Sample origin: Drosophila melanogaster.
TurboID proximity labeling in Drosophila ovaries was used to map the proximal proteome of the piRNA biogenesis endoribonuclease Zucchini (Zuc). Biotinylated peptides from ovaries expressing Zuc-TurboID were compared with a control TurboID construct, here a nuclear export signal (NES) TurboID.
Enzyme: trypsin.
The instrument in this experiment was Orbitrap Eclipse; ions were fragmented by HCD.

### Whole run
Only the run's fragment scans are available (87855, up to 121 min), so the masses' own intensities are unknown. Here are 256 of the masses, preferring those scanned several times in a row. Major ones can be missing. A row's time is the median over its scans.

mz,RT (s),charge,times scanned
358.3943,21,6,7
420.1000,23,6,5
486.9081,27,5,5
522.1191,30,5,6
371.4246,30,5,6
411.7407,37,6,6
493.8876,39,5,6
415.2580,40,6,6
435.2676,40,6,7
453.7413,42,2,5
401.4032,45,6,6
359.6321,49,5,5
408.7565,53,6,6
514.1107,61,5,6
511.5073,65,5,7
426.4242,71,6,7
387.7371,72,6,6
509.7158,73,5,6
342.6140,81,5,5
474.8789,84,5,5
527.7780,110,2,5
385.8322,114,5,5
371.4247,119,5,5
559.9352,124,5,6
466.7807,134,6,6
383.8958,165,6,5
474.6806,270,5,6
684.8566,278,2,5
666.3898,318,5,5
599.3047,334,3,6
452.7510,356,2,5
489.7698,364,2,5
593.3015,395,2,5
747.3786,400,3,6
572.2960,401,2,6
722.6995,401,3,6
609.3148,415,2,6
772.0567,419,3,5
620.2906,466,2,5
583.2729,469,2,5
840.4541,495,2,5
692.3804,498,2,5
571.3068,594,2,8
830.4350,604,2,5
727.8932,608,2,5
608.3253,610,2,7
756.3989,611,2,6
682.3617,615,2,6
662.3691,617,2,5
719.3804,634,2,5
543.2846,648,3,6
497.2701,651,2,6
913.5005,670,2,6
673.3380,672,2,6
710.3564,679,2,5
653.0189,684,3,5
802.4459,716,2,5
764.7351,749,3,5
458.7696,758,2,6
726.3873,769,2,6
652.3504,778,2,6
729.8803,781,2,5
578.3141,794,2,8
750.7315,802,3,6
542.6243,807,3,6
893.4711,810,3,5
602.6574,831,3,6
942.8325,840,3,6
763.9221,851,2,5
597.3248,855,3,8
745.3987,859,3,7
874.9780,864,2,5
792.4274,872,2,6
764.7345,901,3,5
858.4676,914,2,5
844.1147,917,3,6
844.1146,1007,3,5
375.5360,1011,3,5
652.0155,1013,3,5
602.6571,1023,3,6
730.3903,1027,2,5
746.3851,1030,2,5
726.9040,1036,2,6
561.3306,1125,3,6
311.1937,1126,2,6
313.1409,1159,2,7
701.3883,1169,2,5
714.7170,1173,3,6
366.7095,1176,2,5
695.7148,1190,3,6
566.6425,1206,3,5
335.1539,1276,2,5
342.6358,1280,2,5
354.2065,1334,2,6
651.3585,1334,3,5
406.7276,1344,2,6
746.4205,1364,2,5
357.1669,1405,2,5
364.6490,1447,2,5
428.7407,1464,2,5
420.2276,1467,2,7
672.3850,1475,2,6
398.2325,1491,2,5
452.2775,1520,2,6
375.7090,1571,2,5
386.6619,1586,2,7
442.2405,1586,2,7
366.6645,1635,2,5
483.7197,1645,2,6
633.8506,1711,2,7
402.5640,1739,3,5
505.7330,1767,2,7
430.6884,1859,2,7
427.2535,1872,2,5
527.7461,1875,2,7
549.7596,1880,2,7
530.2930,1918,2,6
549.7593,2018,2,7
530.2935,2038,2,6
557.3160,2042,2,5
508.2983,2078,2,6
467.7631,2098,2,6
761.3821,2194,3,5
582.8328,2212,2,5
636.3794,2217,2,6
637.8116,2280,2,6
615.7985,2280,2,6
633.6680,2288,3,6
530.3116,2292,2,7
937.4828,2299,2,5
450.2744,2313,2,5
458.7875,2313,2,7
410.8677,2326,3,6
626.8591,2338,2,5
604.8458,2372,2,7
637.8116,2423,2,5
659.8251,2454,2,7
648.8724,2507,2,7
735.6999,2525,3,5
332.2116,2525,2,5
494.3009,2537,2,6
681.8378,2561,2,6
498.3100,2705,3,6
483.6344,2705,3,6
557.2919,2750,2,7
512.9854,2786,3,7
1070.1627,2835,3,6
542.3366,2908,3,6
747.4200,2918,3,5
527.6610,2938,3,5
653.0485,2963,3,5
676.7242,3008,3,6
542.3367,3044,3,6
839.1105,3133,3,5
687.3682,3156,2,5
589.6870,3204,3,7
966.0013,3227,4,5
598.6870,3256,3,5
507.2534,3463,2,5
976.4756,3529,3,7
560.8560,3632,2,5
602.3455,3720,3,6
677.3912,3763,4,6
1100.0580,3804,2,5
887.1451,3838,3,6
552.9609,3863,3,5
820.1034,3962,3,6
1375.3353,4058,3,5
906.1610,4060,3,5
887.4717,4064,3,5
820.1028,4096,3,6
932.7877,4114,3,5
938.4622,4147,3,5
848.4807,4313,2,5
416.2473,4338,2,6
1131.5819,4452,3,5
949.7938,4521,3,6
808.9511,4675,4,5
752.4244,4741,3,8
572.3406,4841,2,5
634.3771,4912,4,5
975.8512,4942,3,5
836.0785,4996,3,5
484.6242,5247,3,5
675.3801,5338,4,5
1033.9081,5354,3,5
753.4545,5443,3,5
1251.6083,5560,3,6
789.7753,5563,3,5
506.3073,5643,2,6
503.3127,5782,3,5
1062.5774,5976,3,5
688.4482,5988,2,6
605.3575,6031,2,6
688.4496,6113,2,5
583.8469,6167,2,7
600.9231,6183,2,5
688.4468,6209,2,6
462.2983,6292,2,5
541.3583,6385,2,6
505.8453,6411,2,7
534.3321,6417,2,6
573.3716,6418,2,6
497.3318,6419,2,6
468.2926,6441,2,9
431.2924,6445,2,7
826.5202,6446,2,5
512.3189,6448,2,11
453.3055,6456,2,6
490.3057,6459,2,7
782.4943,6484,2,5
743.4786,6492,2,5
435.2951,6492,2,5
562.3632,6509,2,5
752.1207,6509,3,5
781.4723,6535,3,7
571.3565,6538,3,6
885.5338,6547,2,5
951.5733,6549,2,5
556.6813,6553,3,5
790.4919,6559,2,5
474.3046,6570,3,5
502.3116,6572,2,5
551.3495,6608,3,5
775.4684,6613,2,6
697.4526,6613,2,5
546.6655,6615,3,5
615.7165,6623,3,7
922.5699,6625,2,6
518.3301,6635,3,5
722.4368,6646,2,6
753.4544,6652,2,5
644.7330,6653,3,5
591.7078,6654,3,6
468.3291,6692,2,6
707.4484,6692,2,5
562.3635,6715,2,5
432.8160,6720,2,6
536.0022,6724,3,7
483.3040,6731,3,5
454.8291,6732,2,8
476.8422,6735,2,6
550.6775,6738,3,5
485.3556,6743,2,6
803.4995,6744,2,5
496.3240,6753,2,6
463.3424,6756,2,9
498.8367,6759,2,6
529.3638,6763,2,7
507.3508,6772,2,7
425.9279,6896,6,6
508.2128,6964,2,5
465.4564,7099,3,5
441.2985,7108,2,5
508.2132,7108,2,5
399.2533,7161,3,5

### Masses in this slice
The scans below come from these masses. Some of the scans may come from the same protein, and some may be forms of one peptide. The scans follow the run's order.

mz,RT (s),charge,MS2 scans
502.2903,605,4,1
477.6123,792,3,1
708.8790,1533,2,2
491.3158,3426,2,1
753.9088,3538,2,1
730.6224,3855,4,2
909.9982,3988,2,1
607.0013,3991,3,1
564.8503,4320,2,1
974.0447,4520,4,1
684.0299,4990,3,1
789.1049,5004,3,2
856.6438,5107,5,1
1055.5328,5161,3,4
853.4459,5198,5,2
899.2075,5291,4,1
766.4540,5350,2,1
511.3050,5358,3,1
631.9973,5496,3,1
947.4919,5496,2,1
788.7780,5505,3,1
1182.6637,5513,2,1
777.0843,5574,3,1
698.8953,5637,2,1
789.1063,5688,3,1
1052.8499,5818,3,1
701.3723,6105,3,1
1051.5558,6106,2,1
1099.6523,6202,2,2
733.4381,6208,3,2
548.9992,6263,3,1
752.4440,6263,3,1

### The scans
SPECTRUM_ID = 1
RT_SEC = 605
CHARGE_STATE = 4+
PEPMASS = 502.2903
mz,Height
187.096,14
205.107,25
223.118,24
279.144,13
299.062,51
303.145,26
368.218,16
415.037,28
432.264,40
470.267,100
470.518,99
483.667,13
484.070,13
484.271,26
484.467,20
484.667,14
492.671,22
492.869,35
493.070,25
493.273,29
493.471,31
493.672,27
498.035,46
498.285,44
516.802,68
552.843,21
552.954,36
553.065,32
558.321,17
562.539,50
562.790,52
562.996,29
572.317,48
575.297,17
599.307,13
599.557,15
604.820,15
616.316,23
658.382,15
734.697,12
Peak identities: {"279.14": "b5-H2O²⁺", "303.15": "b2-NH3", "432.26": "y6²⁺", "498.04": "precursor-NH3⁴⁺", "498.29": "precursor-NH3⁴⁺+i", "563.00": "y14³⁺", "572.32": "b10²⁺", "575.30": "b5", "658.38": "y10-NH3²⁺"}
Best hit: YRPGTVALREIRRYQK (confidence 30%); alternatively other (confidence 70%)

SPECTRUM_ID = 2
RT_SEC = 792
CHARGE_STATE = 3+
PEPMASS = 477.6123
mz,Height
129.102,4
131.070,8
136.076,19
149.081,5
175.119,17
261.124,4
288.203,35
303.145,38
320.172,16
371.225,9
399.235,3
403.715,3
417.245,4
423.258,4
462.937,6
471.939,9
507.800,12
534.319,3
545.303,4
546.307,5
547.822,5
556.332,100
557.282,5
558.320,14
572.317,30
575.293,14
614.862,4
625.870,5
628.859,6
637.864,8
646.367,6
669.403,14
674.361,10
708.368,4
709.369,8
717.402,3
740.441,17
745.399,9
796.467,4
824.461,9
Peak identities: {"136.08": "Imm-Y", "175.12": "y1", "288.20": "y2", "303.15": "b2-NH3", "320.17": "b2", "371.23": "y10³⁺", "399.24": "y3-H2O", "417.25": "y3", "423.26": "y11³⁺", "471.94": "precursor-NH3³⁺", "507.80": "b9²⁺", "547.82": "y10-NH3²⁺", "556.33": "y10²⁺", "557.28": "b5-H2O", "572.32": "b10²⁺", "575.29": "b5", "625.87": "y11-NH3²⁺", "628.86": "b11²⁺", "646.37": "a6", "669.40": "y5-NH3", "674.36": "b6", "717.40": "a7", "740.44": "y6-NH3", "745.40": "b7"}
Best hit: YRPGTVALREIR (confidence 99%)

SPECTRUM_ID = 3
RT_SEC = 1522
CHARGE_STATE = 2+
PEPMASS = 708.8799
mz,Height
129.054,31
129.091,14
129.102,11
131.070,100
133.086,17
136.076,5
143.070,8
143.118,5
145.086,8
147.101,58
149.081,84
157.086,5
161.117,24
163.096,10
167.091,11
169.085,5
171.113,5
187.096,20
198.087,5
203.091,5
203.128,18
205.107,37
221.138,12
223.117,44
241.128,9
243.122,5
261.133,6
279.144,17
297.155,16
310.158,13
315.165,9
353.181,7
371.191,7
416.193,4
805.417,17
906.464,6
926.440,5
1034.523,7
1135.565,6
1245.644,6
Peak identities: none
Best hit: none found

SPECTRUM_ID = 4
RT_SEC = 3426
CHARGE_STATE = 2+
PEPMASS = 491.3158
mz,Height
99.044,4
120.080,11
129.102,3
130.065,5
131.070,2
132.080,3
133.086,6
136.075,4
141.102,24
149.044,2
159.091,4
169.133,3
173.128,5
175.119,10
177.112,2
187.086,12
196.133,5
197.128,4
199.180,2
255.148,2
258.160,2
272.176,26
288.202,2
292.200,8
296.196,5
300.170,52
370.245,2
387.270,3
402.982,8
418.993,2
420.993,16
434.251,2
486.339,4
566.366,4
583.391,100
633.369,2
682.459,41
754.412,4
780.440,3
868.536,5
Peak identities: {"159.09": "Imm-W", "169.13": "int(VP-CO)", "175.12": "y1", "197.13": "int(VP)", "272.18": "a2", "288.20": "y2", "292.20": "y5²⁺", "296.20": "int(VPV)", "300.17": "b2", "370.25": "y3-NH3", "387.27": "y3", "486.34": "y4", "566.37": "y5-NH3", "583.39": "y5", "682.46": "y6", "868.54": "y7"}
Best hit: LWVPVVLR (confidence 99%)

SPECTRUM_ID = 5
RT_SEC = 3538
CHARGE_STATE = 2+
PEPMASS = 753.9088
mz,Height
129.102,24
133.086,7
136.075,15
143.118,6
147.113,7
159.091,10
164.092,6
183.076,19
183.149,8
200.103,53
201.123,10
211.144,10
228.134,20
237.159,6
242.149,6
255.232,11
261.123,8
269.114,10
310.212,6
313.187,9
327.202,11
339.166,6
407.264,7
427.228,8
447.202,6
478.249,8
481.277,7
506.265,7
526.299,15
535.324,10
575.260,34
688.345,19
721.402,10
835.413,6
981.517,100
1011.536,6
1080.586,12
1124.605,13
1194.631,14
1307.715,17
Peak identities: {"129.10": "y1-H2O", "136.08": "Imm-Y", "147.11": "y1", "159.09": "Imm-W", "183.08": "b2-NH3", "200.10": "b2", "228.13": "int(LN)", "242.15": "int(QL)", "261.12": "int(PY)", "313.19": "b3", "327.20": "int(LNV)", "407.26": "y3", "427.23": "b4", "447.20": "int(PYW)", "526.30": "b5", "535.32": "y4", "575.26": "int(PYWQ)", "688.35": "int(PYWQI)", "721.40": "y5", "835.41": "int(PYWQIF)", "981.52": "y7", "1080.59": "y8", "1194.63": "y9", "1307.72": "y10"}
Best hit: AQLNVPYWQIFK (confidence 99%)

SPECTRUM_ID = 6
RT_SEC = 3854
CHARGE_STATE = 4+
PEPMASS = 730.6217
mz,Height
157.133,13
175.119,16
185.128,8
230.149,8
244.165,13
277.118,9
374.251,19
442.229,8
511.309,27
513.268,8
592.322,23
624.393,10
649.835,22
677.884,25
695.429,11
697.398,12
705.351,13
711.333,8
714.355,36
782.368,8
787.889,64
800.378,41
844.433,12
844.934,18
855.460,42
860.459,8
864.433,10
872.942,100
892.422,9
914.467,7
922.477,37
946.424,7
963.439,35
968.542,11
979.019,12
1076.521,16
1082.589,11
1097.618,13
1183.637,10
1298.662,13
Peak identities: {"157.13": "a2", "175.12": "y1", "185.13": "b2", "277.12": "int(FE)", "374.25": "y3", "442.23": "b4", "511.31": "y4", "513.27": "b5", "592.32": "y10²⁺", "624.39": "y5", "649.84": "y11²⁺", "695.43": "y6", "705.35": "y12-H2O²⁺", "711.33": "b7-H2O", "714.36": "y12²⁺", "782.37": "b8-H2O", "787.89": "y13²⁺", "800.38": "b8", "844.43": "y14²⁺", "844.93": "y14²⁺+i", "855.46": "y7", "864.43": "y15-NH3²⁺", "872.94": "y15²⁺", "922.48": "y16²⁺", "963.44": "b9", "968.54": "y8", "979.02": "y17²⁺", "1076.52": "b10", "1082.59": "y9", "1183.64": "y10", "1298.66": "y11"}
Best hit: ALQEASEAYLVGLFEDTNLC(+57.02)AIHAKR (confidence 99%)

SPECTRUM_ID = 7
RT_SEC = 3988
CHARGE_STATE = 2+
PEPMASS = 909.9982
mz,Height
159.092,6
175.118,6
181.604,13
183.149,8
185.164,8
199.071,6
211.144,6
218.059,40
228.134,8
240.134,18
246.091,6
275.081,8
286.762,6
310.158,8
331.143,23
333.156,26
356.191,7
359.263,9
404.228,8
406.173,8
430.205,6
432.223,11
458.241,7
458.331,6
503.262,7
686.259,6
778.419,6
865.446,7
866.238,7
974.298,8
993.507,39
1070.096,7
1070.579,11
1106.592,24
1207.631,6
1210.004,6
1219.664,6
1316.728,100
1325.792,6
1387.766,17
Peak identities: {"175.12": "y1", "183.15": "int(PL-CO)", "211.14": "int(PL)", "333.16": "b3", "404.23": "a4", "432.22": "b4", "503.26": "b5", "778.42": "y7", "865.45": "y8", "993.51": "y10", "1106.59": "y11", "1316.73": "y13", "1387.77": "y14"}
Best hit: AFNVAPLLGASASFIANR (confidence 99%)

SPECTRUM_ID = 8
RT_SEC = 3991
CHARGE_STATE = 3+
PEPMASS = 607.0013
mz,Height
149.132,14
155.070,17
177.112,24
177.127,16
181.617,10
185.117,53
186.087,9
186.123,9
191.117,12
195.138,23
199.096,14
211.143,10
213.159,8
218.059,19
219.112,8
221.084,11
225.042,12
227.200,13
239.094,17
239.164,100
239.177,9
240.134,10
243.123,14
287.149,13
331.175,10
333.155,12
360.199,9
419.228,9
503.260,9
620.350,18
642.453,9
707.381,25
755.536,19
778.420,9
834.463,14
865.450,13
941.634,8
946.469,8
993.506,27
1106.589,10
Same neutral mass as scan 7, in a different charge state and at about the same time. The peaks in common include scan 7's b3, b5, y7, y8, y10 and y11.
Peak identities: {"191.12": "a2", "219.11": "b2", "333.16": "b3", "360.20": "y3", "419.23": "int(ASFI)", "503.26": "b5", "620.35": "y5", "707.38": "y6", "778.42": "y7", "865.45": "y8", "993.51": "y10", "1106.59": "y11"}
Best hit: AFNVAPLLGASASFIANR (confidence 99%)

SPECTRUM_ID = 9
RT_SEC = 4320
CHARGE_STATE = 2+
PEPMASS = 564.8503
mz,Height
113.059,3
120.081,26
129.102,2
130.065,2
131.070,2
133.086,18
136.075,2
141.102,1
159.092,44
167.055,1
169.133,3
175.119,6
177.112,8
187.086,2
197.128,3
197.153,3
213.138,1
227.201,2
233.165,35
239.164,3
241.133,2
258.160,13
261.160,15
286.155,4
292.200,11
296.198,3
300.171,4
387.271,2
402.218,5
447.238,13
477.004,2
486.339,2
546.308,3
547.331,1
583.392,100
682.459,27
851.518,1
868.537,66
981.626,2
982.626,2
Against scan 4, this peptide measures about 147.07 Da heavier. The peaks in common include scan 4's y1, y3, y4, y5, y5²⁺, y6 and y7. Shifted by that mass: that scan's b2 to 447.24 (b3 here).
Peak identities: {"120.08": "Imm-F", "159.09": "Imm-W", "169.13": "int(VP-CO)", "175.12": "y1", "197.13": "int(VP)", "233.17": "a2", "258.16": "int(WV-CO)", "261.16": "b2", "286.16": "int(WV)", "292.20": "y5²⁺", "296.20": "int(VPV)", "300.17": "int(LW)", "387.27": "y3", "447.24": "b3", "486.34": "y4", "546.31": "b4", "583.39": "y5", "682.46": "y6", "851.52": "y7-NH3", "868.54": "y7", "981.63": "y8", "982.63": "y8+i"}
Best hit: FLWVPVVLR (confidence 99%)

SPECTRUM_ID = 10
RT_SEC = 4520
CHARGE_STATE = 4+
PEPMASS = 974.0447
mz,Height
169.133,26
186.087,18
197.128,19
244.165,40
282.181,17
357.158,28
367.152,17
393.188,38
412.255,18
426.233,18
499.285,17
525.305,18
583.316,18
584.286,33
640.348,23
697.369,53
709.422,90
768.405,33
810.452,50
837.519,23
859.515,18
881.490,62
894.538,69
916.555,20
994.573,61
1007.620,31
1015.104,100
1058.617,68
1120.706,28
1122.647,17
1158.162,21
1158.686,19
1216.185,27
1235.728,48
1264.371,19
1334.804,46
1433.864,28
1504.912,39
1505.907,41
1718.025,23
Peak identities: {"169.13": "int(PV-CO)", "186.09": "int(GQ)", "197.13": "int(PV)", "244.17": "y2", "282.18": "b3", "357.16": "int(PVC(+57.02))", "412.26": "y4", "426.23": "int(PTLN)", "499.29": "y5", "525.31": "int(PTLNV)", "584.29": "int(PVC(+57.02)VQ)", "640.35": "b6", "697.37": "int(PVC(+57.02)VQL)", "709.42": "y7", "768.41": "b7", "837.52": "y8", "859.52": "y17²⁺", "881.49": "b8", "894.54": "y9", "994.57": "b9", "1007.62": "y10", "1015.10": "y20²⁺", "1058.62": "y21²⁺", "1120.71": "y11", "1122.65": "y22²⁺", "1158.16": "y23²⁺", "1235.73": "y12", "1334.80": "y13", "1433.86": "y14", "1504.91": "y15", "1505.91": "y15+i", "1718.03": "y17"}
Best hit: IAPVC(+57.02)VQLIGNGQLDAQSPTLNVAVVDLLGKPLSPAPK (confidence 99%)

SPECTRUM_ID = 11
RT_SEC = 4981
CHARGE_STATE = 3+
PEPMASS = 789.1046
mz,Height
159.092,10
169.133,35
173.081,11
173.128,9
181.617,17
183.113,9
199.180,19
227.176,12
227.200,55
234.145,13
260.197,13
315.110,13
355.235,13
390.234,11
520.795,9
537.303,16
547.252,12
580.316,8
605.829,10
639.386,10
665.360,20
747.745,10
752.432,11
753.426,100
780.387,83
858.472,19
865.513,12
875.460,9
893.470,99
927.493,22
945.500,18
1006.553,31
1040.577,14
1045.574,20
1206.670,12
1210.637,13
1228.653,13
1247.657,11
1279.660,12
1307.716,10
Peak identities: {"199.18": "a2", "227.18": "b2", "234.15": "y2", "355.24": "b3", "390.23": "y4", "537.30": "y5", "665.36": "y7", "780.39": "y8", "858.47": "b8", "875.46": "y9-H2O", "893.47": "y9", "927.49": "b9-H2O", "945.50": "b9", "1006.55": "y10", "1040.58": "b10-H2O", "1206.67": "y12", "1228.65": "b12-H2O", "1307.72": "y13"}
Best hit: LLQFEGGLSITSLIIN(+0.98)GAFGVSK (confidence 99%)

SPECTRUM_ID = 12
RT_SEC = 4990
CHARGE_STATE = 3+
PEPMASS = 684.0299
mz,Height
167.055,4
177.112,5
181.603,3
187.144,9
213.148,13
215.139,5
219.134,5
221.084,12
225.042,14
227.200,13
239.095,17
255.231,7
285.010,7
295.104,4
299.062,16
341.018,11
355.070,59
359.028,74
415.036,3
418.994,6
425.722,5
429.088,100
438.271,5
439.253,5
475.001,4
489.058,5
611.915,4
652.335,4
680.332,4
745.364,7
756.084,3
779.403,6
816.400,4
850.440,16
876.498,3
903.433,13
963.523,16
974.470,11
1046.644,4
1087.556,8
Peak identities: {"425.72": "b8²⁺", "652.34": "a6", "680.33": "b6", "745.36": "y5", "779.40": "b7", "816.40": "y6", "850.44": "b8", "903.43": "y7", "963.52": "b9", "974.47": "y8", "1087.56": "y9"}
Best hit: RTSTYAVAIIASAFFFER (confidence 90%)

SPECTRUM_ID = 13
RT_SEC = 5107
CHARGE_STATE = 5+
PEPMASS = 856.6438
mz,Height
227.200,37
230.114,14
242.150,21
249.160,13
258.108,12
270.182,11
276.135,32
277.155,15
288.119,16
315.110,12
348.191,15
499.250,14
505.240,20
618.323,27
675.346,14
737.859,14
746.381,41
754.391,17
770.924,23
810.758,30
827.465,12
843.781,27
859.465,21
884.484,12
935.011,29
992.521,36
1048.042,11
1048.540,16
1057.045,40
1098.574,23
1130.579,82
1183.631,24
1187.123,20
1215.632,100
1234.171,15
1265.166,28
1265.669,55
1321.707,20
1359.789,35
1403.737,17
Peak identities: {"230.11": "int(SAA)", "242.15": "int(LQ)", "249.16": "int(YL-CO)", "258.11": "int(QE)", "270.18": "int(LVG)", "276.14": "b2", "277.16": "int(YL)", "288.12": "int(EAS)", "348.19": "int(AYL)", "505.24": "b5", "618.32": "b6", "675.35": "b7", "746.38": "b8", "770.92": "y13²⁺", "810.76": "y21³⁺", "827.47": "y14²⁺", "843.78": "y22³⁺", "859.47": "b9", "884.48": "y15²⁺", "935.01": "y16²⁺", "992.52": "y17²⁺", "1048.04": "y18-H2O²⁺", "1048.54": "y18-NH3²⁺", "1057.05": "y18²⁺", "1098.57": "y19-CH4SO²⁺", "1130.58": "y19²⁺", "1183.63": "y21-CH4SO²⁺", "1187.12": "y20²⁺", "1215.63": "y21²⁺", "1265.17": "y22²⁺", "1265.67": "y22²⁺+i", "1321.71": "y23²⁺"}
Best hit: FQSAAIGALQEASEAYLVGLFEDTNLC(+57.02)AIHAKRVTIM(+15.99)PK (confidence 90%)

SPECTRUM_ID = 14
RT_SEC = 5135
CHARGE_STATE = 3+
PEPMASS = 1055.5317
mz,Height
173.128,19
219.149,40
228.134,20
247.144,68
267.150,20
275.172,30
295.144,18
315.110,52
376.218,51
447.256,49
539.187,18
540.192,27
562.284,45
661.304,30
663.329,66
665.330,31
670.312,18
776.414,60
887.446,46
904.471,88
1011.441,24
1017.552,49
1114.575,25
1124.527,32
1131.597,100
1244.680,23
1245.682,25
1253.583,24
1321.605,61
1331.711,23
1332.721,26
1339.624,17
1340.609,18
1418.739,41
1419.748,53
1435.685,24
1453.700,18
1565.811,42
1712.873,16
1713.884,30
Peak identities: {"219.15": "a2", "228.13": "int(LN)", "247.14": "b2", "267.15": "int(FF-CO)", "275.17": "y2", "295.14": "int(FF)", "376.22": "y3", "447.26": "y4", "562.28": "y5", "663.33": "y6", "665.33": "b6", "776.41": "y7", "887.45": "y8-NH3", "904.47": "y8", "1011.44": "b10", "1017.55": "y9", "1114.58": "y10-NH3", "1124.53": "b11", "1131.60": "y10", "1244.68": "y11", "1245.68": "y11+i", "1321.61": "b13-H2O", "1331.71": "y12", "1332.72": "y12+i", "1339.62": "b13", "1418.74": "y13", "1419.75": "y13+i", "1435.69": "b14-NH3", "1565.81": "y14", "1712.87": "y15", "1713.88": "y15+i"}
Best hit: VFVDGFGSSDLQSIFFSSLNIQLTDATQK (confidence 99%)

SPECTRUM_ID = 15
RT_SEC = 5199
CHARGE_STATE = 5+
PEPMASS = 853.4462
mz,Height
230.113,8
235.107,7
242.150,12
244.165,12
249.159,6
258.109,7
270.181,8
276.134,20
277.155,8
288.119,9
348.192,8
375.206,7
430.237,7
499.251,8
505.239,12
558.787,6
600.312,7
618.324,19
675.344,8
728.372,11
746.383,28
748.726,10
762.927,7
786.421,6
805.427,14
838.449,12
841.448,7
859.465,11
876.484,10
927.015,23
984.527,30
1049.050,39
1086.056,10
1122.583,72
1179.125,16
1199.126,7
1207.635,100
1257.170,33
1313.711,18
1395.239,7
Against scan 13, this peptide measures about 15.99 Da lighter. The peaks in common include scan 13's b2, b5, b6, b7, b8 and b9. Moved by the same mass, divided by the ion's charge: that scan's y13²⁺ to 762.93, y15²⁺ to 876.48, y16²⁺ to 927.02, y17²⁺ to 984.53, y18²⁺ to 1049.05.
Peak identities: {"230.11": "int(SAA)", "235.11": "int(AY)", "242.15": "int(LQ)", "244.17": "y2", "249.16": "int(YL-CO)", "258.11": "int(QE)", "270.18": "int(LVG)", "276.13": "b2", "277.16": "int(YL)", "288.12": "int(EAS)", "348.19": "int(AYL)", "375.21": "y3", "505.24": "b5", "600.31": "b6-H2O", "618.32": "b6", "675.34": "b7", "728.37": "b8-H2O", "746.38": "b8", "748.73": "y19³⁺", "762.93": "y13²⁺", "786.42": "y20³⁺", "805.43": "y21³⁺", "838.45": "y22³⁺", "841.45": "b9-H2O", "859.47": "b9", "876.48": "y15²⁺", "927.02": "y16²⁺", "984.53": "y17²⁺", "1049.05": "y18²⁺", "1122.58": "y19²⁺", "1179.13": "y20²⁺", "1199.13": "y21-NH3²⁺", "1207.64": "y21²⁺", "1257.17": "y22²⁺", "1313.71": "y23²⁺", "1395.24": "y24²⁺"}
Best hit: FQSAAIGALQEASEAYLVGLFEDTNLC(+57.02)AIHAKRVTIMPK (confidence 99%)

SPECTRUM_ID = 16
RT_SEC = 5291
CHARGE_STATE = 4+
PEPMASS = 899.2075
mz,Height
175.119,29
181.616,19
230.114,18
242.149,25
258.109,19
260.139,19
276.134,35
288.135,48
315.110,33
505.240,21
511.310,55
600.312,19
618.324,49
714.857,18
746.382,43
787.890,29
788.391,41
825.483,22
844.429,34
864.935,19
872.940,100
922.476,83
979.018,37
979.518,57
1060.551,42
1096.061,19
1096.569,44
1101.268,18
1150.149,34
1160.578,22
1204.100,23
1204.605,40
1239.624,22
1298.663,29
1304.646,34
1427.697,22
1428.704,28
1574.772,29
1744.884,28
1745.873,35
Compared with scan 15, the neutral mass is about 669.39 Da lighter. Recurring here: scan 15's b2, b5, b6 and b8. Moved by the same mass, divided by the ion's charge: that scan's y19²⁺ to 787.89 (y13²⁺ here), y20²⁺ to 844.43 (y14²⁺ here), y21²⁺ to 872.94 (y15²⁺ here), y22²⁺ to 922.48 (y16²⁺ here), y23²⁺ to 979.02 (y17²⁺ here).
Peak identities: {"175.12": "y1", "230.11": "int(SAA)", "242.15": "int(LQ)", "258.11": "int(QE)", "276.13": "b2", "505.24": "b5", "511.31": "y4", "600.31": "b6-H2O", "618.32": "b6", "746.38": "b8", "787.89": "y13²⁺", "788.39": "y13²⁺+i", "844.43": "y14²⁺", "872.94": "y15²⁺", "922.48": "y16²⁺", "979.02": "y17²⁺", "979.52": "y17²⁺+i", "1060.55": "y18²⁺", "1096.06": "y19²⁺", "1096.57": "y19²⁺+i", "1204.10": "y21²⁺", "1204.61": "y21²⁺+i", "1239.62": "y22²⁺", "1298.66": "y11", "1427.70": "y12", "1428.70": "y12+i", "1574.77": "y13", "1744.88": "y15", "1745.87": "y15+i"}
Best hit: FQSAAIGALQEASEAYLVGLFEDTNLC(+57.02)AIHAKR (confidence 99%)

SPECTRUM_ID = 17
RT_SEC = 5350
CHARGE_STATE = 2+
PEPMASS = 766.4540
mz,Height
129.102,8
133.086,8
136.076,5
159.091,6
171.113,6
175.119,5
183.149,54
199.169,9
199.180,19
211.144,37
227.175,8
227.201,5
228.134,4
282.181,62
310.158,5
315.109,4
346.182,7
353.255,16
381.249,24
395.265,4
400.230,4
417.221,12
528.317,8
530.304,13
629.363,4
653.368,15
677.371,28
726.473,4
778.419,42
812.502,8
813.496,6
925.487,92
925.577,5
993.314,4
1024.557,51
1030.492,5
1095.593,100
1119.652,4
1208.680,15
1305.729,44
Peak identities: {"171.11": "int(AV)", "175.12": "y1", "183.15": "int(IP-CO)", "199.18": "a2", "211.14": "int(IP)", "227.18": "b2", "282.18": "int(PIA)", "346.18": "y3", "381.25": "int(PIAV)", "395.27": "int(IPIA)", "417.22": "y4", "528.32": "int(PIAVF)", "530.30": "y5", "629.36": "int(PIAVFT)", "653.37": "y12²⁺", "677.37": "y6", "778.42": "y7", "925.49": "y8", "1024.56": "y9", "1095.59": "y10", "1208.68": "y11", "1305.73": "y12"}
Best hit: LIPIAVFTFLAGNR (confidence 99%)

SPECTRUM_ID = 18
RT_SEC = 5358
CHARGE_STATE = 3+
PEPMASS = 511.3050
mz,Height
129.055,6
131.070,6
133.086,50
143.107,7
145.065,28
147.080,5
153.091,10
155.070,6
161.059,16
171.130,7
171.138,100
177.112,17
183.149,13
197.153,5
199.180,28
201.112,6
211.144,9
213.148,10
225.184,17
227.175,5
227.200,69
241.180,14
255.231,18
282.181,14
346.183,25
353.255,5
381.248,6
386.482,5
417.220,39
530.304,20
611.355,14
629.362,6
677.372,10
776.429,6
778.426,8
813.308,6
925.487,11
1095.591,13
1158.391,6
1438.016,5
The same neutral mass as scan 17, at another charge and at about the same time. Recurring here: scan 17's b2, y3, y4, y5, y6, y7, y8 and y10.
Peak identities: {"199.18": "a2", "227.18": "b2", "282.18": "int(PIA)", "346.18": "y3", "381.25": "int(PIAV)", "417.22": "y4", "530.30": "y5", "629.36": "int(PIAVFT)", "677.37": "y6", "778.43": "y7", "925.49": "y8", "1095.59": "y10"}
Best hit: LIPIAVFTFLAGNR (confidence 99%)

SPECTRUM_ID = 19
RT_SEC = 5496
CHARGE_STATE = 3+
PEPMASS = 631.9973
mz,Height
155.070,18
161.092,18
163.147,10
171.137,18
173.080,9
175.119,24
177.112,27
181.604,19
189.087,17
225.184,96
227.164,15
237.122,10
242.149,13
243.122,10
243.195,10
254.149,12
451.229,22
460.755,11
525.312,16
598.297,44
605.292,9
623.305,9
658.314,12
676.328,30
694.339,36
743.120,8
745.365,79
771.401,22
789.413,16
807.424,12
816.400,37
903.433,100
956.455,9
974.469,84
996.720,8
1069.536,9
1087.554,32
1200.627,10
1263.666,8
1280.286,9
Relative to scan 12, this peptide measures about 156.10 Da lighter. Recurring here: that scan's y5, y6, y7, y8 and y9. Shifted by that mass: scan 12's b7 to 623.31 (b6 here), b8 to 694.34 (b7 here), b9 to 807.42 (b8 here).
Peak identities: {"161.09": "a2", "175.12": "y1", "189.09": "b2", "242.15": "int(AVA)", "451.23": "y3", "598.30": "y4", "605.29": "b6-H2O", "623.31": "b6", "676.33": "b7-H2O", "694.34": "b7", "745.37": "y5", "789.41": "b8-H2O", "807.42": "b8", "816.40": "y6", "903.43": "y7", "956.46": "y8-H2O", "974.47": "y8", "1069.54": "y9-H2O", "1087.55": "y9", "1200.63": "y10"}
Best hit: TSTYAVAIIASAFFFER (confidence 99%)

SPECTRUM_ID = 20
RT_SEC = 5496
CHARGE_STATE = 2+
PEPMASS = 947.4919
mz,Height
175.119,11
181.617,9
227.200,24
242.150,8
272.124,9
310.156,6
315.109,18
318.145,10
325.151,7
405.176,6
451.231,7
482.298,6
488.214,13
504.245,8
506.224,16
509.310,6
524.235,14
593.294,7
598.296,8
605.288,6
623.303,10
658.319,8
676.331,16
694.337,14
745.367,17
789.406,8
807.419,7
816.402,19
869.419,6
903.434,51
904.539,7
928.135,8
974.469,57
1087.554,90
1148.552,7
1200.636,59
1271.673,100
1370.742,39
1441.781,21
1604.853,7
The same neutral mass as scan 19, at another charge and at about the same time. The peaks in common include that scan's y3, y4, y5, y6, y7, y8, y9 and y10.
Peak identities: {"175.12": "y1", "242.15": "int(AVA)", "272.12": "b3-H2O", "451.23": "y3", "506.22": "b5-H2O", "524.24": "b5", "598.30": "y4", "605.29": "b6-H2O", "623.30": "b6", "676.33": "b7-H2O", "694.34": "b7", "745.37": "y5", "789.41": "b8-H2O", "807.42": "b8", "816.40": "y6", "903.43": "y7", "974.47": "y8", "1087.55": "y9", "1200.64": "y10", "1271.67": "y11", "1370.74": "y12", "1441.78": "y13", "1604.85": "y14"}
Best hit: TSTYAVAIIASAFFFER (confidence 99%)

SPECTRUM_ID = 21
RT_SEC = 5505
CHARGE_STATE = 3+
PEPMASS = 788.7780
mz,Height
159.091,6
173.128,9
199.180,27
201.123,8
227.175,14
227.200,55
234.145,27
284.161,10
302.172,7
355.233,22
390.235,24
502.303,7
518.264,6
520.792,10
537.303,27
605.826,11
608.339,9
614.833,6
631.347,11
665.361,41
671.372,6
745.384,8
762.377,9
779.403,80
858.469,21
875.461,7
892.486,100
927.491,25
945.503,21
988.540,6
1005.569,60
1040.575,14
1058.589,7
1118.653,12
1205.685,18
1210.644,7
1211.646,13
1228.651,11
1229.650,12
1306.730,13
Compared with scan 11, this peptide measures about 0.98 Da lighter. The peaks in common include that scan's b2, b3, b8, b9, y2, y4, y5 and y7. Shifted by that mass: that scan's y8 to 779.40, y9 to 892.49, y10 to 1005.57, y12 to 1205.69, y13 to 1306.73.
Peak identities: {"173.13": "int(LS-CO)", "199.18": "a2", "201.12": "int(LS)", "227.18": "b2", "234.15": "y2", "284.16": "int(SIT-H2O)", "302.17": "int(SIT)", "355.23": "b3", "390.24": "y4", "502.30": "b4", "518.26": "int(LQFE)", "537.30": "y5", "608.34": "y6", "631.35": "b5", "665.36": "y7", "745.38": "b7", "762.38": "y8-NH3", "779.40": "y8", "858.47": "b8", "875.46": "y9-NH3", "892.49": "y9", "927.49": "b9-H2O", "945.50": "b9", "988.54": "y10-NH3", "1005.57": "y10", "1040.58": "b10-H2O", "1058.59": "b10", "1118.65": "y11", "1205.69": "y12", "1228.65": "b12-H2O", "1229.65": "b12-H2O+i", "1306.73": "y13"}
Best hit: LLQFEGGLSITSLIINGAFGVSK (confidence 99%)

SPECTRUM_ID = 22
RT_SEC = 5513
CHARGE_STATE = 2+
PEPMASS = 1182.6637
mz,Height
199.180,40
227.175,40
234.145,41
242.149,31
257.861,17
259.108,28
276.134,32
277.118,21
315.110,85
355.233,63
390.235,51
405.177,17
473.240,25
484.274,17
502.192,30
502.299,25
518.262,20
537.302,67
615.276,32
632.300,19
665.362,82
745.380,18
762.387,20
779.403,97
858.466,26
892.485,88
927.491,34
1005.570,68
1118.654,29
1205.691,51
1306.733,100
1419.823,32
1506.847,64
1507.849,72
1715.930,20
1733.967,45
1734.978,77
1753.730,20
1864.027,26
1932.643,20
The same neutral mass as scan 21, at another charge and at about the same time. Recurring here: scan 21's y5, y7, y8, y9, y10, y11, y12 and y13.
Peak identities: {"199.18": "a2", "227.18": "b2", "234.15": "y2", "242.15": "int(LQ)", "259.11": "int(FE-H2O)", "276.13": "int(QF)", "277.12": "int(FE)", "355.23": "b3", "390.24": "y4", "405.18": "int(QFE)", "502.30": "b4", "518.26": "int(LQFE)", "537.30": "y5", "665.36": "y7", "745.38": "b7", "779.40": "y8", "858.47": "b8", "892.49": "y9", "927.49": "b9-H2O", "1005.57": "y10", "1118.65": "y11", "1205.69": "y12", "1306.73": "y13", "1419.82": "y14", "1506.85": "y15", "1507.85": "y15+i", "1733.97": "y18", "1734.98": "y18+i"}
Best hit: LLQFEGGLSITSLIINGAFGVSK (confidence 99%)

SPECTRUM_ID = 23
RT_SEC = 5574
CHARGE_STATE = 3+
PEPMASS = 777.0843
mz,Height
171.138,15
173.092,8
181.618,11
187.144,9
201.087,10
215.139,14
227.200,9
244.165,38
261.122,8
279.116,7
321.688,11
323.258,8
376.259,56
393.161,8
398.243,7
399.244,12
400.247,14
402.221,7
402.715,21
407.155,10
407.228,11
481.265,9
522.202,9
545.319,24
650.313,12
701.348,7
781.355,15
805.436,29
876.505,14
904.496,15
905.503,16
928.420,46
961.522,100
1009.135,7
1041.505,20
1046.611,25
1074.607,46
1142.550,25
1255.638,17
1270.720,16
Peak identities: {"187.14": "int(IT-CO)", "215.14": "int(IT)", "244.17": "y2", "261.12": "int(PY)", "279.12": "int(FM)", "321.69": "b6²⁺", "393.16": "int(FMN)", "407.16": "int(NEY)", "407.23": "y3", "481.27": "b9²⁺", "522.20": "int(FMNE)", "545.32": "b5", "650.31": "y5", "781.36": "y6", "805.44": "b7", "876.51": "a8", "904.50": "b8", "905.50": "b8+i", "928.42": "y7", "961.52": "b9", "1041.51": "y8", "1046.61": "a10", "1074.61": "b10", "1142.55": "y9", "1255.64": "y10", "1270.72": "b12-H2O"}
Best hit: ARGFLPYVGIITIFMNEYPK (confidence 99%)

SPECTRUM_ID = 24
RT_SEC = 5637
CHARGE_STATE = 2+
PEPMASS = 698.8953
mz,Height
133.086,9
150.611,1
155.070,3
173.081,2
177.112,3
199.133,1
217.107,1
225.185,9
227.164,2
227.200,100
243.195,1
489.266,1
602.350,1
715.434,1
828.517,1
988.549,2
Peak identities: {"489.27": "y5", "602.35": "y6", "715.43": "y7", "828.52": "y8", "988.55": "y9"}
Best hit: (-17.03)-QAILC(+57.02)LLLGGVEK (confidence 90%)

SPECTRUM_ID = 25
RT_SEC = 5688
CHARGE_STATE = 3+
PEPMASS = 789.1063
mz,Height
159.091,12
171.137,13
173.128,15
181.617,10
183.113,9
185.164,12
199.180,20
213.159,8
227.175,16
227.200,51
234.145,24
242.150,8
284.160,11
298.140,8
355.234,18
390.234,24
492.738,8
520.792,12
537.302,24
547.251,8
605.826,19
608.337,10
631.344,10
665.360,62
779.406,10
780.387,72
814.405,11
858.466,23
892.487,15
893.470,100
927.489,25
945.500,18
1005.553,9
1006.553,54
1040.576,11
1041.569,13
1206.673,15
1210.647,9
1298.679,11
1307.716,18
Same precursor as scan 11, but 12 min later. The peaks in common include that scan's y4, y5, y7, y8, y9, y10, y12 and y13.
Peak identities: {"199.18": "a2", "227.18": "b2", "234.15": "y2", "242.15": "int(LQ)", "355.23": "b3", "390.23": "y4", "537.30": "y5", "608.34": "y6", "631.34": "b5", "665.36": "y7", "780.39": "y8", "858.47": "b8", "893.47": "y9", "927.49": "b9-H2O", "945.50": "b9", "1006.55": "y10", "1040.58": "b10-H2O", "1206.67": "y12", "1307.72": "y13"}
Best hit: LLQFEGGLSITSLIIN(+0.98)GAFGVSK (confidence 99%)

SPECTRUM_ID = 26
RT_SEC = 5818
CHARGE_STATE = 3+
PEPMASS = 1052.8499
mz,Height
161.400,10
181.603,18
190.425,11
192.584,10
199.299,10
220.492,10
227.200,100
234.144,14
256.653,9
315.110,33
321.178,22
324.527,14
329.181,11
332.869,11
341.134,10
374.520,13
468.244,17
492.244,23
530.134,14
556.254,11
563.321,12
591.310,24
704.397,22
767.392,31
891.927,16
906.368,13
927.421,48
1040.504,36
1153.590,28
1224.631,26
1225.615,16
Peak identities: {"234.14": "y2", "321.18": "y3", "329.18": "int(TGAV)", "468.24": "y4", "492.24": "b5", "563.32": "y5-H2O", "591.31": "b6", "704.40": "b7", "767.39": "y7", "927.42": "y8", "1040.50": "y9", "1153.59": "y10", "1224.63": "y11"}
Best hit: YTGAVVLGSNISGC(+57.02)FTTAMALIC(+57.02)GEIFSSK selected as M+2 (confidence 90%)

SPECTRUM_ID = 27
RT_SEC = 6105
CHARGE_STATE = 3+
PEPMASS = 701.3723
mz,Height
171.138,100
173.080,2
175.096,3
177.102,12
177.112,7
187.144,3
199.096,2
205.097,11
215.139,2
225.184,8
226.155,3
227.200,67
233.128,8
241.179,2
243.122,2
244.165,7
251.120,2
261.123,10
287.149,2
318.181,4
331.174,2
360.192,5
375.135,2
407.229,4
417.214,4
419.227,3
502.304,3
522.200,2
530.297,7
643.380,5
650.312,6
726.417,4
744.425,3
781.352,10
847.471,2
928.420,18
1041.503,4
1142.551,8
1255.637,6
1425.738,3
Relative to scan 23, this peptide measures about 227.14 Da lighter. The peaks in common include scan 23's y2, y3, y5, y6, y7, y8, y9 and y10. Shifted by that mass: that scan's b5 to 318.18 (b3 here), b10 to 847.47 (b8 here).
Peak identities: {"177.10": "a2", "205.10": "b2", "226.16": "y2-H2O", "244.17": "y2", "318.18": "b3", "360.19": "int(PYV)", "375.14": "int(MNE)", "407.23": "y3", "417.21": "int(PYVG)", "522.20": "int(FMNE)", "530.30": "int(PYVGI)", "643.38": "int(PYVGII)", "650.31": "y5", "781.35": "y6", "847.47": "b8", "928.42": "y7", "1041.50": "y8", "1142.55": "y9", "1255.64": "y10", "1425.74": "y12"}
Best hit: GFLPYVGIITIFMNEYPK (confidence 99%)

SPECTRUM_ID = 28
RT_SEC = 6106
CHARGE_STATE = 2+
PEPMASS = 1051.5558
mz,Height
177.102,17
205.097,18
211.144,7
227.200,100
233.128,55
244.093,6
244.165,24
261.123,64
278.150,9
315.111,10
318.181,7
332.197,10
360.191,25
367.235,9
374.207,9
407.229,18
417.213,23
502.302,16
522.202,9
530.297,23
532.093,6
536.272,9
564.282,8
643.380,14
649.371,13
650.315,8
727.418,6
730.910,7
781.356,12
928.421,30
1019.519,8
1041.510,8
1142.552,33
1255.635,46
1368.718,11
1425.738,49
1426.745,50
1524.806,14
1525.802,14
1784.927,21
The same neutral mass as scan 27, in a different charge state and at about the same time. The peaks in common include that scan's y3, y5, y6, y7, y8, y9, y10 and y12.
Peak identities: {"177.10": "a2", "205.10": "b2", "244.17": "y2", "318.18": "b3", "360.19": "int(PYV)", "374.21": "int(LPY)", "407.23": "y3", "417.21": "int(PYVG)", "522.20": "int(FMNE)", "530.30": "int(PYVGI)", "536.27": "y4", "643.38": "int(PYVGII)", "650.32": "y5", "781.36": "y6", "928.42": "y7", "1041.51": "y8", "1142.55": "y9", "1255.64": "y10", "1368.72": "y11", "1425.74": "y12", "1426.75": "y12+i", "1524.81": "y13", "1525.80": "y13+i", "1784.93": "y15"}
Best hit: GFLPYVGIITIFMNEYPK (confidence 99%)

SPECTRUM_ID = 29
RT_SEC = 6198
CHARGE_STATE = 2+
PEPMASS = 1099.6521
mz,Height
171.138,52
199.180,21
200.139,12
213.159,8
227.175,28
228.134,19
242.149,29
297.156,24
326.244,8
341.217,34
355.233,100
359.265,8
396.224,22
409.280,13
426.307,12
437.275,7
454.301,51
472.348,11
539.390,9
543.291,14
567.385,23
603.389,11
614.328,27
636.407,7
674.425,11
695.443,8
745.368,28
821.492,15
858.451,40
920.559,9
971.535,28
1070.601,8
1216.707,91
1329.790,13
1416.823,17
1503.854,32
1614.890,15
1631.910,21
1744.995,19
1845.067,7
Peak identities: {"199.18": "a2", "200.14": "int(QV-CO)", "213.16": "int(VL)", "227.18": "b2", "228.13": "int(QV)", "242.15": "int(LQ)", "297.16": "int(PAQ)", "326.24": "int(LIV)", "341.22": "int(LQV)", "355.23": "b3", "359.27": "y3", "396.22": "int(PAQV)", "426.31": "a4", "437.28": "b4-NH3", "454.30": "b4", "472.35": "y4", "539.39": "a5", "543.29": "int(PAQVF)", "567.39": "b5", "603.39": "y5", "614.33": "int(PAQVFA)", "674.43": "y6", "695.44": "b6", "821.49": "y7", "920.56": "y8", "1216.71": "y11", "1329.79": "y12", "1416.82": "y13", "1503.85": "y14", "1614.89": "y15-NH3", "1631.91": "y15", "1745.00": "y16"}
Best hit: LLQVLQSSLPAQVFAMLIVK (confidence 99%)

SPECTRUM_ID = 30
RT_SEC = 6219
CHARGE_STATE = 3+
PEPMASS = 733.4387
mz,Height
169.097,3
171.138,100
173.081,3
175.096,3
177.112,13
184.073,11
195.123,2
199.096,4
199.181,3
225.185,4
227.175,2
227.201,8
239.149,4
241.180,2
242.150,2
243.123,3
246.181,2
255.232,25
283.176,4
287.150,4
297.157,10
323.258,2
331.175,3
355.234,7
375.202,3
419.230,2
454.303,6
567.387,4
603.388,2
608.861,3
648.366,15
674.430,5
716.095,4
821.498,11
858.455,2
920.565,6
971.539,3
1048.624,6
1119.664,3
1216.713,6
The same neutral mass as scan 29, at another charge and at about the same time. The peaks in common include that scan's b3, b4, b5, y5, y6, y7, y8 and y11.
Peak identities: {"199.18": "a2", "227.18": "b2", "246.18": "y2", "297.16": "int(PAQ)", "355.23": "b3", "375.20": "int(QVF)", "454.30": "b4", "567.39": "b5", "603.39": "y5", "608.86": "y11²⁺", "674.43": "y6", "821.50": "y7", "920.57": "y8", "1048.62": "y9", "1119.66": "y10", "1216.71": "y11"}
Best hit: LLQVLQSSLPAQVFAMLIVK (confidence 99%)

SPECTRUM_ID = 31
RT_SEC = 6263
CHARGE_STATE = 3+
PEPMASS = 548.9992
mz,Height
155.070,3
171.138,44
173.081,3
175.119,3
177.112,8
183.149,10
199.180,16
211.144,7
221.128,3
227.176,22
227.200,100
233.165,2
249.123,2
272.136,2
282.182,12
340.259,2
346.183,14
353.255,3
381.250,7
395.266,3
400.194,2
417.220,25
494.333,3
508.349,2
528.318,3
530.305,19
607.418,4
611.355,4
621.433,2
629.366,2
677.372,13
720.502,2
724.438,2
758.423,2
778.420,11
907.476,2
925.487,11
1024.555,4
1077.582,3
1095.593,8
Against scan 17, the neutral mass is about 113.08 Da heavier. Recurring here: scan 17's y3, y4, y5, y6, y7, y8, y9 and y10.
Peak identities: {"175.12": "y1", "183.15": "int(IP-CO)", "199.18": "a2", "211.14": "int(IP)", "221.13": "int(FT-CO)", "227.18": "b2", "249.12": "int(FT)", "272.14": "y2-NH3", "282.18": "int(PIA)", "340.26": "b3", "346.18": "y3", "381.25": "int(PIAV)", "395.27": "int(IPIA)", "400.19": "y4-NH3", "417.22": "y4", "528.32": "int(PIAVF)", "530.31": "y5", "621.43": "b6", "629.37": "int(PIAVFT)", "677.37": "y6", "720.50": "b7", "778.42": "y7", "907.48": "y8-H2O", "925.49": "y8", "1024.56": "y9", "1077.58": "y10-H2O", "1095.59": "y10"}
Best hit: LLIPIAVFTFLAGNR (confidence 99%)

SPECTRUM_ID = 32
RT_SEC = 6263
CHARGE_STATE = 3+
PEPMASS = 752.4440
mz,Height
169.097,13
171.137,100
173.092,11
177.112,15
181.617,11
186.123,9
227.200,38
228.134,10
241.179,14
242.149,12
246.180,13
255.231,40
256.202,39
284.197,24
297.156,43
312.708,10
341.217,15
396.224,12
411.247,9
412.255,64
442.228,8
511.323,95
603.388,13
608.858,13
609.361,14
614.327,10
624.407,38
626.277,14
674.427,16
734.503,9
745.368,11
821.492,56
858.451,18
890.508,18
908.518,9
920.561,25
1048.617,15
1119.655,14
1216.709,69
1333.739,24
Relative to scan 30, this peptide measures about 57.02 Da heavier. Shared peaks include that scan's y5, y6, y7, y8, y9, y10, y11 and y11²⁺. Moved by the same mass: that scan's b2 to 284.20, b3 to 412.26, b4 to 511.32, b5 to 624.41.
Peak identities: {"169.10": "int(PA)", "228.13": "int(QV)", "242.15": "int(LQ)", "246.18": "y2", "256.20": "a2", "284.20": "b2", "297.16": "int(PAQ)", "341.22": "int(LQV)", "396.22": "int(PAQV)", "411.25": "y7²⁺", "412.26": "b3", "511.32": "b4", "603.39": "y5", "608.86": "y11²⁺", "609.36": "y11²⁺+i", "614.33": "int(PAQVFA)", "624.41": "b5", "674.43": "y6", "821.49": "y7", "908.52": "b8-H2O", "920.56": "y8", "1048.62": "y9", "1119.66": "y10", "1216.71": "y11"}
Best hit: (+57.02)-LLQVLQSSLPAQVFAMLIVK (confidence 75%); alternatively other (confidence 25%)

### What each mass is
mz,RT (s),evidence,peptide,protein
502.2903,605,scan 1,YRPGTVALREIRRYQK (only a guess),"His3.3A (or a close relative), if the peptide is right"
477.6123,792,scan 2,YRPGTVALREIR,His3.3A (or a close relative)
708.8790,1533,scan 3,unlabelled,-
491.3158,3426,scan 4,LWVPVVLR,Ent2
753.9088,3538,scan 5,AQLNVPYWQIFK,Ent2
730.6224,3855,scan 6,ALQEASEAYLVGLFEDTNLC(+57.02)AIHAKR,His3.3A (or a close relative)
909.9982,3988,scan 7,AFNVAPLLGASASFIANR,OstDelta
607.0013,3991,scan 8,AFNVAPLLGASASFIANR,OstDelta
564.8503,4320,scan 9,FLWVPVVLR,Ent2
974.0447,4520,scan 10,IAPVC(+57.02)VQLIGNGQLDAQSPTLNVAVVDLLGKPLSPAPK,OstDelta
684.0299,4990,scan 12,RTSTYAVAIIASAFFFER,ox
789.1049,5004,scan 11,LLQFEGGLSITSLIIN(+0.98)GAFGVSK,OstDelta
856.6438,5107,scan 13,FQSAAIGALQEASEAYLVGLFEDTNLC(+57.02)AIHAKRVTIM(+15.99)PK,His3.3A
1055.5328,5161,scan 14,VFVDGFGSSDLQSIFFSSLNIQLTDATQK,OstDelta
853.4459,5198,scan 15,FQSAAIGALQEASEAYLVGLFEDTNLC(+57.02)AIHAKRVTIMPK,His3.3A
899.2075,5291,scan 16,FQSAAIGALQEASEAYLVGLFEDTNLC(+57.02)AIHAKR,His3.3A
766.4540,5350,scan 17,LIPIAVFTFLAGNR,OstDelta
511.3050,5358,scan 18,LIPIAVFTFLAGNR,OstDelta
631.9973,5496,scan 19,TSTYAVAIIASAFFFER,ox
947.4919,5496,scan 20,TSTYAVAIIASAFFFER,ox
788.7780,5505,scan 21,LLQFEGGLSITSLIINGAFGVSK,OstDelta
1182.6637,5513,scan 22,LLQFEGGLSITSLIINGAFGVSK,OstDelta
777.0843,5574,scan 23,ARGFLPYVGIITIFMNEYPK,twr
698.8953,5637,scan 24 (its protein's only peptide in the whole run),(-17.03)-QAILC(+57.02)LLLGGVEK,Mcm3 (rests on one peptide)
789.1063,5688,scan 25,LLQFEGGLSITSLIIN(+0.98)GAFGVSK,OstDelta
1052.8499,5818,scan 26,YTGAVVLGSNISGC(+57.02)FTTAMALIC(+57.02)GEIFSSK selected as M+2,Ent2
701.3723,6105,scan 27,GFLPYVGIITIFMNEYPK,twr
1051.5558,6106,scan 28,GFLPYVGIITIFMNEYPK,twr
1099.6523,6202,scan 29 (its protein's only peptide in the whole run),LLQVLQSSLPAQVFAMLIVK,Tom20 (rests on one peptide)
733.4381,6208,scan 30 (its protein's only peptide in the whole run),LLQVLQSSLPAQVFAMLIVK,Tom20 (rests on one peptide)
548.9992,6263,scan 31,LLIPIAVFTFLAGNR,OstDelta
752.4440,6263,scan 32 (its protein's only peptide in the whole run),(+57.02)-LLQVLQSSLPAQVFAMLIVK (uncertain),"Tom20, if the peptide is right (rests on one peptide)"

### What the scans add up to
- Scans 2, 6, 13, 15 and 16: 4 peptides of Histone H3.3A (His3.3A, C0HL66). These scans cover residues 42-53 and 85-123 of its 136 residues. 2 of the peptides could also come from a close relative. Scan 1 may belong here too.
- Scans 4, 5, 9 and 26: 4 peptides of Equilibrative nucleoside transporter 2, isoform A (Ent2, Q9VMB6). These scans cover residues 198-227, 276-287 and 358-366 of its 458 residues.
- Scans 7, 8, 10, 11, 14, 17, 18, 21, 22, 25 and 31: 6 peptides of Dolichyl-diphosphooligosaccharide--protein glycosyltransferase subunit 2 (OstDelta, Q7K110). These scans cover residues 39-67, 169-186, 201-223, 271-308 and 604-618 of its 634 residues.
- Scans 12, 19 and 20: 2 peptides of Cytochrome b-c1 complex subunit 9 (ox, Q9XY35). These scans cover residues 11-28 of its 55 residues.
- Scans 23, 27 and 28: 2 peptides of Signal peptidase complex catalytic subunit SEC11 (twr, Q3YMT4). These scans cover residues 148-167 of its 186 residues.